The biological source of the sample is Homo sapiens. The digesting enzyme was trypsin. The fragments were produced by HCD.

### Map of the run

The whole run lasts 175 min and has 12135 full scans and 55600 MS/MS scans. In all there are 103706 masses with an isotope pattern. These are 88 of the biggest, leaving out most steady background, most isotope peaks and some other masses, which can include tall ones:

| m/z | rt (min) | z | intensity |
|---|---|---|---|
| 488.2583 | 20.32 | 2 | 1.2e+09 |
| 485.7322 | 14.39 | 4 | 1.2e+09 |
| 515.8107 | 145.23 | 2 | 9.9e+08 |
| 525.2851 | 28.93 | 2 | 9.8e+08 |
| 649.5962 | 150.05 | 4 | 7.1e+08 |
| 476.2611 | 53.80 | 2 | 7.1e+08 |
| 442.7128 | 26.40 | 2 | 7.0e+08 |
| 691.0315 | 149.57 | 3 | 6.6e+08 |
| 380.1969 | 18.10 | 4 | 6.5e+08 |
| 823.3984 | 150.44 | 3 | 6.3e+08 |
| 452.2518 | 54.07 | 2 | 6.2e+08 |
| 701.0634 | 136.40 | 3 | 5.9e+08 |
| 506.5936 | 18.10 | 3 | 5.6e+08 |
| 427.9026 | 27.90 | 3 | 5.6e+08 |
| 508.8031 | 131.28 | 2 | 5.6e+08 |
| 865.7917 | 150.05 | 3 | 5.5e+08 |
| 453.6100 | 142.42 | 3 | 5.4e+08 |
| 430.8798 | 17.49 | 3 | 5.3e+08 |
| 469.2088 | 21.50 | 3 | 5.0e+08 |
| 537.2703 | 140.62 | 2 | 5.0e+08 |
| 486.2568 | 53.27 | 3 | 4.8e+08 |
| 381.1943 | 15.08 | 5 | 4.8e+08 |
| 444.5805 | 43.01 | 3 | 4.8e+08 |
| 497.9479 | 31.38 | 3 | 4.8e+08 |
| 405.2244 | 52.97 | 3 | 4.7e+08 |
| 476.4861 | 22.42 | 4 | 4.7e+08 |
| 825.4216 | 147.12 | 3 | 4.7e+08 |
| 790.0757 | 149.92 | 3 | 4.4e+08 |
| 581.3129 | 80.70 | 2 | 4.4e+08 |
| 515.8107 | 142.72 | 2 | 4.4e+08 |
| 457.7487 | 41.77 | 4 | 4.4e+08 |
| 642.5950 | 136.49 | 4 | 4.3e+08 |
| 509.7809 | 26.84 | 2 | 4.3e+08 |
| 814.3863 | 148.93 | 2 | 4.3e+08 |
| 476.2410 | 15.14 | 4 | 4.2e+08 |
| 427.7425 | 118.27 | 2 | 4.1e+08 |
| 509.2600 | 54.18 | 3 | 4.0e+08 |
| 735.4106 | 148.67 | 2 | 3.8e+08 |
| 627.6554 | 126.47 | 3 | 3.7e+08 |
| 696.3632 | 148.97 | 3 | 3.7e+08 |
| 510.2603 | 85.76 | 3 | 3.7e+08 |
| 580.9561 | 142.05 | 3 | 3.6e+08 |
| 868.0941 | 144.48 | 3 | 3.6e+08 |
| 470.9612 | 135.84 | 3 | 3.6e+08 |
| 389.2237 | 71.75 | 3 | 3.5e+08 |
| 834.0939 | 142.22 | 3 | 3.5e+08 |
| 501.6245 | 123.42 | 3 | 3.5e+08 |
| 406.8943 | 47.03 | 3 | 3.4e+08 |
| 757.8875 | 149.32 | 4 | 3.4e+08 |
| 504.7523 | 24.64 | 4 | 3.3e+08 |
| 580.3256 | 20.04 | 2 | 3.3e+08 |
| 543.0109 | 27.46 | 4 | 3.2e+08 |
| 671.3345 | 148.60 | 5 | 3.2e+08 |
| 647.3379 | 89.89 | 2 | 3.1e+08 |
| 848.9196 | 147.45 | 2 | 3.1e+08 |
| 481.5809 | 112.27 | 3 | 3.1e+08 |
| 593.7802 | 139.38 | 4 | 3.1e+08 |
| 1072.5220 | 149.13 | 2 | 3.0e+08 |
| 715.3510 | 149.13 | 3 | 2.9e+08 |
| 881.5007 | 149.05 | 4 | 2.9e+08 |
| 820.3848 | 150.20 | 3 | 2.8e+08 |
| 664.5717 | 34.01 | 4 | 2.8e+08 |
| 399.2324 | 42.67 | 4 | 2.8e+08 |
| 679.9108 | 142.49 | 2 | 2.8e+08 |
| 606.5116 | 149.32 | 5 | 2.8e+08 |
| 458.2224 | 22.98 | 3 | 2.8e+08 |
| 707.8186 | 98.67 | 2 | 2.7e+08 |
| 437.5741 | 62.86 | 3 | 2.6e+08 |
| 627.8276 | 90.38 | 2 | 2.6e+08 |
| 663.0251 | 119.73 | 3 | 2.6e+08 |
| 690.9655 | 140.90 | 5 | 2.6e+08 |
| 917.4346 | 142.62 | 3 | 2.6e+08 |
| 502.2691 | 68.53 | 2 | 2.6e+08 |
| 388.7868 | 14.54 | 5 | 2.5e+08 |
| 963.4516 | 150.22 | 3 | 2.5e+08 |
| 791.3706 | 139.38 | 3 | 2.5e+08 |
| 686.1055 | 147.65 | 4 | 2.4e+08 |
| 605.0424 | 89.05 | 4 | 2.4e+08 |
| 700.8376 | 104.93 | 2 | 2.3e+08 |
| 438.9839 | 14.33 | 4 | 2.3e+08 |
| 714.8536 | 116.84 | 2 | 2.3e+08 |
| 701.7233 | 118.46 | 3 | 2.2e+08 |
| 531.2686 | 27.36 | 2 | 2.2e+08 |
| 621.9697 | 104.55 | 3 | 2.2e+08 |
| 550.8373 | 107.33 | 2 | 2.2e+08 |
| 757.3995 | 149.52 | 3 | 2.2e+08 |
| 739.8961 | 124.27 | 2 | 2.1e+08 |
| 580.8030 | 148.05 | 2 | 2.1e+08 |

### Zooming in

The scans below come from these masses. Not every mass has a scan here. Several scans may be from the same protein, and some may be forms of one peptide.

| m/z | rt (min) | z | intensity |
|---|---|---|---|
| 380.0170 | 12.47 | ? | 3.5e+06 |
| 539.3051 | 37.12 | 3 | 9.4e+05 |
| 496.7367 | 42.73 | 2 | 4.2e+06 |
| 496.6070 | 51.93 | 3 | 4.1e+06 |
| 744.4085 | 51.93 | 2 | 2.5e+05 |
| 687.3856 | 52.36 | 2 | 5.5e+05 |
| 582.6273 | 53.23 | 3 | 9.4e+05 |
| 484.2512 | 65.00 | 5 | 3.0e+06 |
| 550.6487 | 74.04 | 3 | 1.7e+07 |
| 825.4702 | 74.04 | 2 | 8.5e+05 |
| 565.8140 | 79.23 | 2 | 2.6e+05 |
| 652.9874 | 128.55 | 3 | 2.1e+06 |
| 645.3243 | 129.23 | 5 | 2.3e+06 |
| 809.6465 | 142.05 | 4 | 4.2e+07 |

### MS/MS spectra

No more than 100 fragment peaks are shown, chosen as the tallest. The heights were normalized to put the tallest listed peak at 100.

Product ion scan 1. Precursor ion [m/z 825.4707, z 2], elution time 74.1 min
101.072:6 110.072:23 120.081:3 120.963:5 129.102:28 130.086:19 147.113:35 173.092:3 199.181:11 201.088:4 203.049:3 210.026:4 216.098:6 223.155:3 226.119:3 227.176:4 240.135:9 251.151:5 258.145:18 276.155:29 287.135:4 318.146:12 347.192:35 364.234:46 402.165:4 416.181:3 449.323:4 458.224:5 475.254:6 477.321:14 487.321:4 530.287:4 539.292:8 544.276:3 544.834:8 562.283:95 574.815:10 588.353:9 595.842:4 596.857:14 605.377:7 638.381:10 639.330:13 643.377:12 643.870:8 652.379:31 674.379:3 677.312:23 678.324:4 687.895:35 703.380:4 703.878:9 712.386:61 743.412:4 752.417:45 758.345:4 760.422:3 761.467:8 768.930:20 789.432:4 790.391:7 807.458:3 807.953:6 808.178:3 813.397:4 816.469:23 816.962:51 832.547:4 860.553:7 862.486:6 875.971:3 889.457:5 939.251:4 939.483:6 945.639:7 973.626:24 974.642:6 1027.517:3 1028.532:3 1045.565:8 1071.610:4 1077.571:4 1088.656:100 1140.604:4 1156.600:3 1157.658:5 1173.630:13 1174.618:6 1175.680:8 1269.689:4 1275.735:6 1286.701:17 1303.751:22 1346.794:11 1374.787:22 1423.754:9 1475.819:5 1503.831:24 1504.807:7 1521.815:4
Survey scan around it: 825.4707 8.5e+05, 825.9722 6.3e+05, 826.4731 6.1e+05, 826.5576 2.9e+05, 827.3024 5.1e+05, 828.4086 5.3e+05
Likeliest peptide: ILHLQRVIDSQAEK (99%)
Protein: TNF receptor-associated factor 3 (TRAF3, Q13114)
Peak annotations: imm(Q) at 101.072, imm(H) at 110.072, y(1)-H2O at 129.102, y(1)-NH3 at 130.086, y(1) at 147.113, int. AE-CO at 173.092, a(2) at 199.181, int. AE at 201.088, int. SQ at 216.098, int. LH-CO at 223.155, b(2) at 227.176, int. LH at 251.151, y(2)-H2O at 258.145, y(2) at 276.155, int. SQA at 287.135, y(3) at 347.192, b(3) at 364.234, int. DSQA at 402.165, int. SQAE at 416.181, a(4) at 449.323, y(4)-NH3 at 458.224, y(4) at 475.254, b(4) at 477.321, b(8)++ at 487.321, y(5)-H2O at 544.276, b(9)++ at 544.834, y(5) at 562.283, b(10)++ at 588.353, b(5) at 605.377, b(11)-H2O++ at 643.377, b(11)++ at 652.379, y(6) at 677.312, b(12)++ at 687.895, y(12)-H2O++ at 703.380, y(12)-NH3++ at 703.878, y(12)++ at 712.386, b(13)-H2O++ at 743.412, b(13)++ at 752.417, y(13)-NH3++ at 760.422, b(6) at 761.467, y(13)++ at 768.930, y(7) at 790.391, precursor-H2O++ at 816.469, precursor-NH3++ at 816.962, a(7) at 832.547, b(7) at 860.553, y(8) at 889.457, a(8) at 945.639, b(8) at 973.626, y(9)-NH3 at 1028.532, y(9) at 1045.565, b(9) at 1088.656, y(10)-NH3 at 1156.600, y(10) at 1173.630, b(10) at 1175.680, y(11)-NH3 at 1269.689, y(11) at 1286.701, b(11) at 1303.751, a(12) at 1346.794, b(12) at 1374.787, y(12) at 1423.754, b(13) at 1503.831

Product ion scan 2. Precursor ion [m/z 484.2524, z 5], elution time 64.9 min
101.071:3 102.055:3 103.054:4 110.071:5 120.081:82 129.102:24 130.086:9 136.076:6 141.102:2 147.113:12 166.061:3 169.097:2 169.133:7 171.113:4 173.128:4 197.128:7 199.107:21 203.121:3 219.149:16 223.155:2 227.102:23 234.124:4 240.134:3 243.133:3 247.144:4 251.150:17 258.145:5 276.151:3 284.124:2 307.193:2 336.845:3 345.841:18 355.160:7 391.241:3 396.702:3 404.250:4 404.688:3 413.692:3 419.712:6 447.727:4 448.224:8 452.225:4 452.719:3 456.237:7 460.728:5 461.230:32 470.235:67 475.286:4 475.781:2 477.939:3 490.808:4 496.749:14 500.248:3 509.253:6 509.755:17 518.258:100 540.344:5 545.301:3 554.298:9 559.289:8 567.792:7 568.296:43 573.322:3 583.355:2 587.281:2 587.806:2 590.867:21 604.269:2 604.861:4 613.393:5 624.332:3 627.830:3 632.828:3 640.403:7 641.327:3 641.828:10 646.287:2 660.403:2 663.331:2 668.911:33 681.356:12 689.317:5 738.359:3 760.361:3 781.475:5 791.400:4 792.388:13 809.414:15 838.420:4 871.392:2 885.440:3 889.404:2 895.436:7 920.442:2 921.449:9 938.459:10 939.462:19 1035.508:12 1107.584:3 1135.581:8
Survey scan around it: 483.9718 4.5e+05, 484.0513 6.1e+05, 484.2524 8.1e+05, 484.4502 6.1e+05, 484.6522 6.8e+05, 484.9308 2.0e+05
Likeliest peptide: LHTDRSAGTPVFVPEQGGYKEK selected as M+1 (99%)
Protein: TNF receptor-associated factor 3 (TRAF3, Q13114)
Peak annotations: imm(Q) at 101.071, imm(E) at 102.055, imm(H) at 110.071, imm(F) at 120.081, y(1)-H2O at 129.102, y(1)-NH3 at 130.086, imm(Y) at 136.076, y(1) at 147.113, int. PV-CO at 169.133, int. TP-CO at 171.113, int. PV at 197.128, int. TP at 199.107, int. VF-CO at 219.149, a(2) at 223.155, int. PE at 227.102, int. VF at 247.144, b(2) at 251.150, y(2)-H2O at 258.145, y(9)+++ at 345.841, int. PEQ at 355.160, y(7)-NH3++ at 396.702, y(3) at 404.250, b(8)++ at 419.712, y(8)-H2O++ at 460.728, b(9)-H2O++ at 461.230, b(9)++ at 470.235, y(9)-H2O++ at 509.253, b(10)-H2O++ at 509.755, y(9)++ at 518.258, b(11)-H2O++ at 559.289, y(10)++ at 567.792, b(11)++ at 568.296, y(5) at 624.332, b(12)-H2O++ at 632.828, y(11)++ at 641.327, b(12)++ at 641.828, y(6) at 681.356, y(7)-H2O at 791.400, y(7)-NH3 at 792.388, y(7) at 809.414, b(8) at 838.420, y(8)-H2O at 920.442, b(9)-H2O at 921.449, y(8) at 938.459, b(9) at 939.462, y(9) at 1035.508, a(11) at 1107.584, b(11) at 1135.581

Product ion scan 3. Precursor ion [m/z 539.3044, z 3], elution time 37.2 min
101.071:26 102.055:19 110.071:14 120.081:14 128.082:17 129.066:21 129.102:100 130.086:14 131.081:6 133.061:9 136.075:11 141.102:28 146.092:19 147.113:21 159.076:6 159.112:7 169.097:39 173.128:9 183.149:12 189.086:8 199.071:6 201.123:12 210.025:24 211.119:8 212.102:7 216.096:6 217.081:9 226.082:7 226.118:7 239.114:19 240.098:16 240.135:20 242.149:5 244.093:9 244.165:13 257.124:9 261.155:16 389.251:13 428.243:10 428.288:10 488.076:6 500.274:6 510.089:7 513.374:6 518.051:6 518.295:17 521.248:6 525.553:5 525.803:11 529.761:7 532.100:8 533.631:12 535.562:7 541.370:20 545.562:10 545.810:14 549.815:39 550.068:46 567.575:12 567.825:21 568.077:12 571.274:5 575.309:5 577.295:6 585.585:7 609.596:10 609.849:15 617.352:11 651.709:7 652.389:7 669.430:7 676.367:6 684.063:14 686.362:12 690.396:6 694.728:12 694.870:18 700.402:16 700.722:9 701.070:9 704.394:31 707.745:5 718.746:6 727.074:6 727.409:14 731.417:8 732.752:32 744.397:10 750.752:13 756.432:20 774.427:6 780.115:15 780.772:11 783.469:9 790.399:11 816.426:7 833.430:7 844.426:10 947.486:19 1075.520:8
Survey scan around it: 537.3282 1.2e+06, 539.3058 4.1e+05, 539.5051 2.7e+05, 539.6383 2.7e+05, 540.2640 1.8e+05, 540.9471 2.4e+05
Likeliest peptide: KVSLLQNESVEKNK (99%)
Protein: TNF receptor-associated factor 3 (TRAF3, Q13114)
Peak annotations: imm(Q) at 101.071, imm(E) at 102.055, y(1)-H2O at 129.102, y(1)-NH3 at 130.086, y(2)++ at 131.081, y(1) at 147.113, y(2) at 261.155, y(3) at 389.251, b(4) at 428.288, b(9)++ at 500.274, a(5) at 513.374, y(4) at 518.295, y(9)-NH3++ at 529.761, precursor-NH3+++ at 533.631, b(5) at 541.370, b(10)++ at 549.815, y(5) at 617.352, b(6) at 669.430, y(12)-NH3++ at 686.362, y(12)++ at 694.870, y(6) at 704.394, y(13)++ at 744.397, b(7) at 783.469, y(7) at 833.430, y(8) at 947.486, y(9) at 1075.520

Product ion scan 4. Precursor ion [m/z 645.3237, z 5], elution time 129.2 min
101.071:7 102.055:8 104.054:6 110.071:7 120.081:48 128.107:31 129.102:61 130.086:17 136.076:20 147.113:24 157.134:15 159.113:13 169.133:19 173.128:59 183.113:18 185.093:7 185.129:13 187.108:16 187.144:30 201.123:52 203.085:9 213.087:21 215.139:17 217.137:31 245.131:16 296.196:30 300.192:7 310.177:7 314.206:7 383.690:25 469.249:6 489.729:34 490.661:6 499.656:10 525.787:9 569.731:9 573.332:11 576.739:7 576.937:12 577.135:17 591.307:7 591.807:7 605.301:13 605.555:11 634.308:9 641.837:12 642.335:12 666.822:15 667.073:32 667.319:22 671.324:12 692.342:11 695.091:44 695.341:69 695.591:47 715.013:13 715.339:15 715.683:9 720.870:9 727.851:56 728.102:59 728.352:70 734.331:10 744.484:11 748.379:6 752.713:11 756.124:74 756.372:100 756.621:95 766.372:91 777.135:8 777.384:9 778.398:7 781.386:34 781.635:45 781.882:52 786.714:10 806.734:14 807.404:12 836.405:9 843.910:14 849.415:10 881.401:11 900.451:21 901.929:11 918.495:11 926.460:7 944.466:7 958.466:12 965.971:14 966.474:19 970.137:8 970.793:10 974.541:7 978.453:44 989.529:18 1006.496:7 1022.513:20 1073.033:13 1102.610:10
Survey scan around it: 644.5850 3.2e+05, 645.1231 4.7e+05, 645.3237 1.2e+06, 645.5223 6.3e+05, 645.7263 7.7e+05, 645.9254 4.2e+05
Likeliest peptide: VTLMLMDQGSSRRHLGDAFKPDPNSSSFK selected as M+1 (90%)
Protein: TNF receptor-associated factor 3 (TRAF3, Q13114)
Peak annotations: imm(Q) at 101.071, imm(M) at 104.054, imm(H) at 110.071, imm(F) at 120.081, y(1)-H2O at 129.102, y(1)-NH3 at 130.086, y(1) at 147.113, a(2) at 173.128, b(2)-H2O at 183.113, b(2) at 201.123, b(3)-H2O at 296.196, b(3) at 314.206, y(7)++ at 383.690, y(9)++ at 489.729, y(7) at 766.372, y(22)+++ at 806.734, y(8) at 881.401, y(25)+++ at 926.460, y(26)+++ at 970.137, y(9) at 978.453

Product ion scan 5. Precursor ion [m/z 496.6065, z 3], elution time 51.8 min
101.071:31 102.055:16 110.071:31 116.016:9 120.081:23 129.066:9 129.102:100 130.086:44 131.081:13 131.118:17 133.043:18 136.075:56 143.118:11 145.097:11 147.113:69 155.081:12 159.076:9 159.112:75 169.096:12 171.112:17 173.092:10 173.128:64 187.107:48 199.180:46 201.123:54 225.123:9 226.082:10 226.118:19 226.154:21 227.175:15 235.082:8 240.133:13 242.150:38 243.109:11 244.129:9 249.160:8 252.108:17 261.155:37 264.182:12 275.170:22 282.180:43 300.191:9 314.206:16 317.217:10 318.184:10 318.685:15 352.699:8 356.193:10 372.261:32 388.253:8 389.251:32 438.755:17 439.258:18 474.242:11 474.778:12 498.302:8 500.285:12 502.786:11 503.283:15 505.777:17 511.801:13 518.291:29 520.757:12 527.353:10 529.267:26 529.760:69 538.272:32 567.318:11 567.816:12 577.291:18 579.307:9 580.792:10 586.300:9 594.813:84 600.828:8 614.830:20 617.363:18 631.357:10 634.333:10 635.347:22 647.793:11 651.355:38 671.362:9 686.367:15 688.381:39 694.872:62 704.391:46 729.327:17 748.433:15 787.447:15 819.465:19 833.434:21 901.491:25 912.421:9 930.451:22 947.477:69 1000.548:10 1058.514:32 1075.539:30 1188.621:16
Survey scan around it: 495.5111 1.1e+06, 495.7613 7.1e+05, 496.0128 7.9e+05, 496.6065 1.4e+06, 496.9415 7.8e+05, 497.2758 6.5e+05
Against scan 3, this peptide measures about 128.09 Da lighter. The peaks in common include scan 3's y(3), y(4), y(5), y(6), y(7), y(8), y(9) and y(12)++. Shifted by that mass: scan 3's b(4) to 300.191 (b(3) here).
Likeliest peptide: VSLLQNESVEKNK (99%)
Protein: TNF receptor-associated factor 3 (TRAF3, Q13114)
Peak annotations: imm(Q) at 101.071, imm(E) at 102.055, y(1)-H2O at 129.102, y(1)-NH3 at 130.086, y(2)++ at 131.081, y(1) at 147.113, a(2) at 159.112, b(2)-H2O at 169.096, int. SL-CO at 173.128, b(2) at 187.107, int. LL-CO at 199.180, int. SL at 201.123, int. LL at 227.175, int. LQ at 242.150, int. QN at 243.109, y(2)-NH3 at 244.129, y(2) at 261.155, b(3)-H2O at 282.180, b(3) at 300.191, int. SLL at 314.206, y(6)++ at 352.699, int. LQN at 356.193, y(3) at 389.251, y(8)++ at 474.242, y(4)-H2O at 500.285, y(4) at 518.291, y(9)-H2O++ at 529.267, y(9)-NH3++ at 529.760, y(9)++ at 538.272, y(10)-NH3++ at 586.300, y(10)++ at 594.813, y(5) at 617.363, y(11)++ at 651.355, y(12)++ at 694.872, y(6) at 704.391, y(7) at 833.434, y(8)-NH3 at 930.451, y(8) at 947.477, y(9)-NH3 at 1058.514, y(9) at 1075.539, y(10) at 1188.621

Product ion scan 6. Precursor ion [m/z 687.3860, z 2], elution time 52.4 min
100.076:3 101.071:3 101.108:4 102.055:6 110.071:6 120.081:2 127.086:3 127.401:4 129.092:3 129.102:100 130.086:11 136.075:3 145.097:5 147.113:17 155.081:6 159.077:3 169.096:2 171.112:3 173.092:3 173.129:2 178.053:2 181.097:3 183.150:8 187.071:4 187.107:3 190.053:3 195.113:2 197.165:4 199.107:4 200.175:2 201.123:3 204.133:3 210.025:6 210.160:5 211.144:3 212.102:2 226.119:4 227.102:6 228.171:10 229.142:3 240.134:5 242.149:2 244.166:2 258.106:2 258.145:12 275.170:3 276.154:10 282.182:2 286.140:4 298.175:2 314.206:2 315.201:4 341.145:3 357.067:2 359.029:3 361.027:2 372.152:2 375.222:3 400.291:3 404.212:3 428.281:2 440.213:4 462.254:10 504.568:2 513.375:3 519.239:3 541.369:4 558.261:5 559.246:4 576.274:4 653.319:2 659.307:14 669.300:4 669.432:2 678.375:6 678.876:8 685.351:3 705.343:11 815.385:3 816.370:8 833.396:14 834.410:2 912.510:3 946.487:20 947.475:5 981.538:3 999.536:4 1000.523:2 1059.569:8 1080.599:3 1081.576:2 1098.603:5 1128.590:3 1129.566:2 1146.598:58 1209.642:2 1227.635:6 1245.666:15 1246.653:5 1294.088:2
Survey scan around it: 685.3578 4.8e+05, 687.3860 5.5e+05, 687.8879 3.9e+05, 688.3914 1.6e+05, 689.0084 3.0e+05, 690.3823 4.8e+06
Against scan 3, this peptide measures about 242.13 Da lighter. Shared peaks include scan 3's b(4), b(5), b(6) and y(1). Moved by the same mass: scan 3's y(4) to 276.154 (y(2) here), y(5) to 375.222 (y(3) here), y(6) to 462.254 (y(4) here), y(8) to 705.343 (y(6) here), y(9) to 833.396 (y(7) here).
Likeliest peptide: KVSLLQNESVEK (99%)
Protein: TNF receptor-associated factor 3 (TRAF3, Q13114)
Peak annotations: imm(Q) at 101.071, a(1) at 101.108, imm(E) at 102.055, y(1)-H2O at 129.102, y(1)-NH3 at 130.086, y(1) at 147.113, int. VS-H2O at 169.096, int. SL-CO at 173.129, int. VS at 187.107, a(2) at 200.175, int. SL at 201.123, b(2)-H2O at 210.160, b(2)-NH3 at 211.144, b(2) at 228.171, int. LQ at 242.149, y(2)-H2O at 258.145, y(2) at 276.154, b(3)-NH3 at 298.175, int. SLL at 314.206, b(3) at 315.201, int. QNE at 372.152, y(3) at 375.222, a(4) at 400.291, b(4) at 428.281, y(4) at 462.254, a(5) at 513.375, b(5) at 541.369, b(6) at 669.432, precursor-H2O++ at 678.375, precursor-NH3++ at 678.876, y(6) at 705.343, y(7)-H2O at 815.385, y(7)-NH3 at 816.370, y(7) at 833.396, b(8) at 912.510, y(8) at 946.487, b(9)-H2O at 981.538, b(9) at 999.536, y(9) at 1059.569, b(10)-H2O at 1080.599, b(10)-NH3 at 1081.576, b(10) at 1098.603, y(10)-H2O at 1128.590, y(10)-NH3 at 1129.566, y(10) at 1146.598, b(11)-H2O at 1209.642, b(11) at 1227.635, y(11) at 1245.666

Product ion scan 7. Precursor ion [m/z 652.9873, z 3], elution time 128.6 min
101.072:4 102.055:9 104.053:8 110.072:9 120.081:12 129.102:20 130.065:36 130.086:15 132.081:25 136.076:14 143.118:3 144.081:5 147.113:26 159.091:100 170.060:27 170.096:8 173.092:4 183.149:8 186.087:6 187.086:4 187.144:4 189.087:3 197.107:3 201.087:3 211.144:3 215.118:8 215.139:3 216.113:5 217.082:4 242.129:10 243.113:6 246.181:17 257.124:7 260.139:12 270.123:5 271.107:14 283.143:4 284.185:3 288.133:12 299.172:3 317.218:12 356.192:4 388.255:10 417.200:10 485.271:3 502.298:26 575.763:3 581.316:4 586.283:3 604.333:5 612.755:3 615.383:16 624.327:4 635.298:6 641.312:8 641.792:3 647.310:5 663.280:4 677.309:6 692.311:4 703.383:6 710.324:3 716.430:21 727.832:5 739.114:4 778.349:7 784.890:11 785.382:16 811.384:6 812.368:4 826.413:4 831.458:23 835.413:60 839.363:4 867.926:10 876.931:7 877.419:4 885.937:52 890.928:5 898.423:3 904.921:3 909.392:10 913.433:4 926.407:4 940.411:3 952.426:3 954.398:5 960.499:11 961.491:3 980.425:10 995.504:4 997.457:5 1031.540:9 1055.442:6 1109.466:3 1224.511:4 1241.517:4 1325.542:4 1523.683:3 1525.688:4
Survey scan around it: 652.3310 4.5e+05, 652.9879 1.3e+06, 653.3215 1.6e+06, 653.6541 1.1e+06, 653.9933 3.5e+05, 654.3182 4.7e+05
Likeliest peptide: WTTYRSMAEDTINAAVK (99%)
Protein: Glycerol-3-phosphate dehydrogenase, mitochondrial (GPD2, P43304)
Peak annotations: imm(E) at 102.055, imm(M) at 104.053, y(1)-H2O at 129.102, y(1)-NH3 at 130.086, imm(Y) at 136.076, y(1) at 147.113, imm(W) at 159.091, int. AE-CO at 173.092, int. NA at 186.087, int. TI-CO at 187.144, int. DT-CO at 189.087, int. AE at 201.087, int. TI at 215.139, int. DT at 217.082, y(2) at 246.181, int. NAA at 257.124, a(2) at 260.139, b(2)-H2O at 270.123, b(2) at 288.133, int. INA at 299.172, y(3) at 317.218, int. NAAV at 356.192, y(4) at 388.255, y(5)-NH3 at 485.271, y(5) at 502.298, b(10)-NH3++ at 612.755, y(6) at 615.383, precursor-NH3+++ at 647.310, b(11)-NH3++ at 663.280, y(7) at 716.430, b(6)-NH3 at 778.349, y(14)++ at 784.890, y(15)-H2O++ at 826.413, y(8) at 831.458, y(15)++ at 835.413, y(16)-H2O++ at 876.931, y(16)-NH3++ at 877.419, y(16)++ at 885.937, b(7)-NH3 at 909.392, y(9) at 960.499, b(8)-NH3 at 980.425, b(8) at 997.457, y(10) at 1031.540, b(9)-NH3 at 1109.466, b(10) at 1241.517, b(11)-NH3 at 1325.542

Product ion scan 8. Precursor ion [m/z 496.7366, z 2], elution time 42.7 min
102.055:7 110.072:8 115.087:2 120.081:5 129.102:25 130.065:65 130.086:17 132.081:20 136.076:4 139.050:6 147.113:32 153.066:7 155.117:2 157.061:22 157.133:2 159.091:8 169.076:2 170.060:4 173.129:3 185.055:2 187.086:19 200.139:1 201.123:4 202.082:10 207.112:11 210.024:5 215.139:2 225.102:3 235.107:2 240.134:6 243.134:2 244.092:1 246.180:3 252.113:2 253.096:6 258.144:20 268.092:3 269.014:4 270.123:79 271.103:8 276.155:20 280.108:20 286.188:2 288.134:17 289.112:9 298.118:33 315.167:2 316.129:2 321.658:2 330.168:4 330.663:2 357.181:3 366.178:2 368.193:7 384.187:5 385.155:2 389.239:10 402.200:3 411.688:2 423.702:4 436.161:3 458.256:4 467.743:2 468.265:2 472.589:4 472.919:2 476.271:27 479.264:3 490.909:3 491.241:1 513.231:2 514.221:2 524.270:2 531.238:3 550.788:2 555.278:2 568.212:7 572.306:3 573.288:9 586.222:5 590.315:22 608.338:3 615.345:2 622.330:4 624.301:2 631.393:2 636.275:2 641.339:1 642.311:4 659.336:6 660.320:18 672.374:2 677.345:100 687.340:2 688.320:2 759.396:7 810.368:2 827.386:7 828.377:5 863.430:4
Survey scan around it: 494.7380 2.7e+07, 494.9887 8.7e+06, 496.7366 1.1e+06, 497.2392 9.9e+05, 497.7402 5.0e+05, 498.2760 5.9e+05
Likeliest peptide: EWSNSLEK (99%)
Protein: TNF receptor-associated factor 3 (TRAF3, Q13114)
Peak annotations: a(1) at 102.055, y(1)-H2O at 129.102, y(1)-NH3 at 130.086, y(1) at 147.113, imm(W) at 159.091, int. SL-CO at 173.129, int. SL at 201.123, int. SN at 202.082, int. LE-CO at 215.139, int. LE at 243.134, y(2)-H2O at 258.144, int. SNS-H2O at 271.103, y(2) at 276.155, a(2) at 288.134, int. SNS at 289.112, b(2)-H2O at 298.118, int. NSL at 315.167, b(2) at 316.129, y(6)-H2O++ at 330.168, y(6)-NH3++ at 330.663, y(3) at 389.239, int. SNSL at 402.200, y(7)-NH3++ at 423.702, y(4)-H2O at 458.256, y(4) at 476.271, y(5)-H2O at 572.306, y(5)-NH3 at 573.288, b(5)-H2O at 586.222, y(5) at 590.315, y(6)-H2O at 659.336, y(6)-NH3 at 660.320, y(6) at 677.345, y(7) at 863.430

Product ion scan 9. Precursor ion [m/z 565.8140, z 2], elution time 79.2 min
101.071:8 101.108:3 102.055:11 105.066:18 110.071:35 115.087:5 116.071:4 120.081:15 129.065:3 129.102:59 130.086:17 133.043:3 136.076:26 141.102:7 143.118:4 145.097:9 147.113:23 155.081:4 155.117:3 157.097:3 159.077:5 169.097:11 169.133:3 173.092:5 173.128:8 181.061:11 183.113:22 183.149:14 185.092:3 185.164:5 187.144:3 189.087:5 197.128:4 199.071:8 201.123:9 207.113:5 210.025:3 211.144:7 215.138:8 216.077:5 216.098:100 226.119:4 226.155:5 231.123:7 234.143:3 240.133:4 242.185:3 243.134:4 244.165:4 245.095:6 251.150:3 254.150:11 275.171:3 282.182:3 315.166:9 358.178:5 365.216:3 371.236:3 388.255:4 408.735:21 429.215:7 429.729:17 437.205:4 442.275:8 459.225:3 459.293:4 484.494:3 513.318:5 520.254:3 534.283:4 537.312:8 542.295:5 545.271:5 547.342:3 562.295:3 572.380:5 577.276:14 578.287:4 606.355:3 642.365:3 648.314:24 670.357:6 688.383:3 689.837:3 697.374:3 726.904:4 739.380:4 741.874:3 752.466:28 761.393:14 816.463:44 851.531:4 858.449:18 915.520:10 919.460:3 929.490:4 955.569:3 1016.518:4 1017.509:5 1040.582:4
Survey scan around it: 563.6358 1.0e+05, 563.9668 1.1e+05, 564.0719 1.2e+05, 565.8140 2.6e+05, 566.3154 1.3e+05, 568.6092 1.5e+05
Likeliest peptide: SQVPM[Oxidation]IALQK (99%)
Protein: TNF receptor-associated factor 3 (TRAF3, Q13114)
Peak annotations: imm(Q) at 101.071, imm(K) at 101.108, y(1)-H2O at 129.102, y(1)-NH3 at 130.086, y(1) at 147.113, b(2)-NH3 at 199.071, b(2) at 216.098, y(2) at 275.171, b(3) at 315.166, int. PM[Oxidation]I at 358.178, y(3) at 388.255, y(7)++ at 408.735, int. PM[Oxidation]IA at 429.215, y(4) at 459.293, y(5) at 572.380, int. PM[Oxidation]IALQ at 670.357, y(7)-CH4SO at 752.466, y(7) at 816.463, y(8)-CH4SO at 851.531
Looks chimeric with: LSAPLAGMGNAK [z=2] - b(2) at 201.123, y(5) at 520.254, y(6) at 577.276, y(7) at 648.314, y(8) at 761.393, y(9) at 858.449, y(10) at 929.490, y(11) at 1016.518

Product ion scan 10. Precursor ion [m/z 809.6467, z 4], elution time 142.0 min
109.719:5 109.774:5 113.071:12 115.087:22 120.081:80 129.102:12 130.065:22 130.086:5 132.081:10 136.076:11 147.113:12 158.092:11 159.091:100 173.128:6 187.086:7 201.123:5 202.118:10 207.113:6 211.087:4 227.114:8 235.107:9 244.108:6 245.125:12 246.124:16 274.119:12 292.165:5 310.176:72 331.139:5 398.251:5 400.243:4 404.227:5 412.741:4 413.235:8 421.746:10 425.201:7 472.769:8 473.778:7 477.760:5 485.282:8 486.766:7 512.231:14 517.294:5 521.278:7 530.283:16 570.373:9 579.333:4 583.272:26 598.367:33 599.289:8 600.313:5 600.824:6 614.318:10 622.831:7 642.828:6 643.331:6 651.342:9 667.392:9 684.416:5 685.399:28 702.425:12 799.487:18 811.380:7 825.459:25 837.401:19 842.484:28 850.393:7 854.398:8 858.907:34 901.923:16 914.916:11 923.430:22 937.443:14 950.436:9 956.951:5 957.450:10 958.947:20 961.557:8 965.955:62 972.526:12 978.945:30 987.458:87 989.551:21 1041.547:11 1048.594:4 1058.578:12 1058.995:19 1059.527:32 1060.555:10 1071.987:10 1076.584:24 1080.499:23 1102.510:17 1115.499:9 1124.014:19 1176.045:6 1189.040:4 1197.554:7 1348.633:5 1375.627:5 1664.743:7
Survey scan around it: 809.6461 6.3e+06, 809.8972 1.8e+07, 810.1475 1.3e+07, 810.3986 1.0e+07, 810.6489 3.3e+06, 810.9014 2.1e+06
Likeliest peptide: unidentified

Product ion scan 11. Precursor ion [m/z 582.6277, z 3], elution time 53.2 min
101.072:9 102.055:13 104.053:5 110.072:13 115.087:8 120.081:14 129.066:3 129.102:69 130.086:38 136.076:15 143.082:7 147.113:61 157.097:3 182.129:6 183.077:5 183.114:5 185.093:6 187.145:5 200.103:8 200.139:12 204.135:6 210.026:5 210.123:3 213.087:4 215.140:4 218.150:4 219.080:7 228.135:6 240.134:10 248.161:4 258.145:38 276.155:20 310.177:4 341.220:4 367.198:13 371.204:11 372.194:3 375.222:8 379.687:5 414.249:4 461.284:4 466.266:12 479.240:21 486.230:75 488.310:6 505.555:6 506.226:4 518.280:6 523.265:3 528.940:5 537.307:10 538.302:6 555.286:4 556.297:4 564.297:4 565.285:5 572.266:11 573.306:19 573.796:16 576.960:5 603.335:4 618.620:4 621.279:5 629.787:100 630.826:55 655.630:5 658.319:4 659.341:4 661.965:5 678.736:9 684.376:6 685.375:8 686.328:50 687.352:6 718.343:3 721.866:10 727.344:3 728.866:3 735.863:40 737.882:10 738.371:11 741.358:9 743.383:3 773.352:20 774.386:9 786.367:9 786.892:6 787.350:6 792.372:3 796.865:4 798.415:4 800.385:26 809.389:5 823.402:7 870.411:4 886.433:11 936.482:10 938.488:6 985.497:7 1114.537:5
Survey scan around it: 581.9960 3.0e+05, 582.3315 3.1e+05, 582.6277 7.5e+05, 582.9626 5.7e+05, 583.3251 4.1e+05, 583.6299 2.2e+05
Likeliest peptide: RVDDTRVDADDIVEK (99%)
Protein: EEIG family member 2 (EEIG2, Q5T8I3)
Peak annotations: imm(E) at 102.055, b(2)-NH3++ at 120.081, y(1)-H2O at 129.102, y(1)-NH3 at 130.086, y(1) at 147.113, y(2)-H2O at 258.145, y(2) at 276.155, b(3) at 371.204, b(6)++ at 372.194, y(3) at 375.222, b(8)++ at 479.240, b(4) at 486.230, y(4) at 488.310, y(5) at 603.335, b(11)-NH3++ at 621.279, b(11)++ at 629.787, y(11)++ at 630.826, b(12)++ at 686.328, b(13)-NH3++ at 727.344, b(13)++ at 735.863, b(6) at 743.383, b(14)++ at 800.385

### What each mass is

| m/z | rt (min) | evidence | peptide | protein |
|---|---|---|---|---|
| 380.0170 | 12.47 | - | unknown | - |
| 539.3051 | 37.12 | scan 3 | KVSLLQNESVEKNK | TRAF3 |
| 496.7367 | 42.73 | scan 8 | EWSNSLEK | TRAF3 |
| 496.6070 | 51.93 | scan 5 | VSLLQNESVEKNK | TRAF3 |
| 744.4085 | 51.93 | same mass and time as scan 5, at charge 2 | VSLLQNESVEKNK | TRAF3 |
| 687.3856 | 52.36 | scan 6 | KVSLLQNESVEK | TRAF3 |
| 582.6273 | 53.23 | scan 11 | RVDDTRVDADDIVEK | EEIG2 |
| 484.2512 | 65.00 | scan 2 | LHTDRSAGTPVFVPEQGGYKEK selected as M+1 | TRAF3 |
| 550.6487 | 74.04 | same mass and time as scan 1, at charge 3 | ILHLQRVIDSQAEK | TRAF3 |
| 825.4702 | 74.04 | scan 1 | ILHLQRVIDSQAEK | TRAF3 |
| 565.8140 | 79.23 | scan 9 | SQVPM[Oxidation]IALQK | TRAF3 |
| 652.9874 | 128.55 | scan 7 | WTTYRSMAEDTINAAVK | GPD2 |
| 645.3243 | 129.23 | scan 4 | VTLMLMDQGSSRRHLGDAFKPDPNSSSFK selected as M+1 | TRAF3 |
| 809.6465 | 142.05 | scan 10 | unknown | - |

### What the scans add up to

- Scans 1, 2, 3, 4, 5, 6, 8 and 9: 8 peptides of TNF receptor-associated factor 3 (TRAF3, Q13114). These scans cover residues 21-42, 182-191, 265-286, 316-329 and 494-522 of its 568 residues.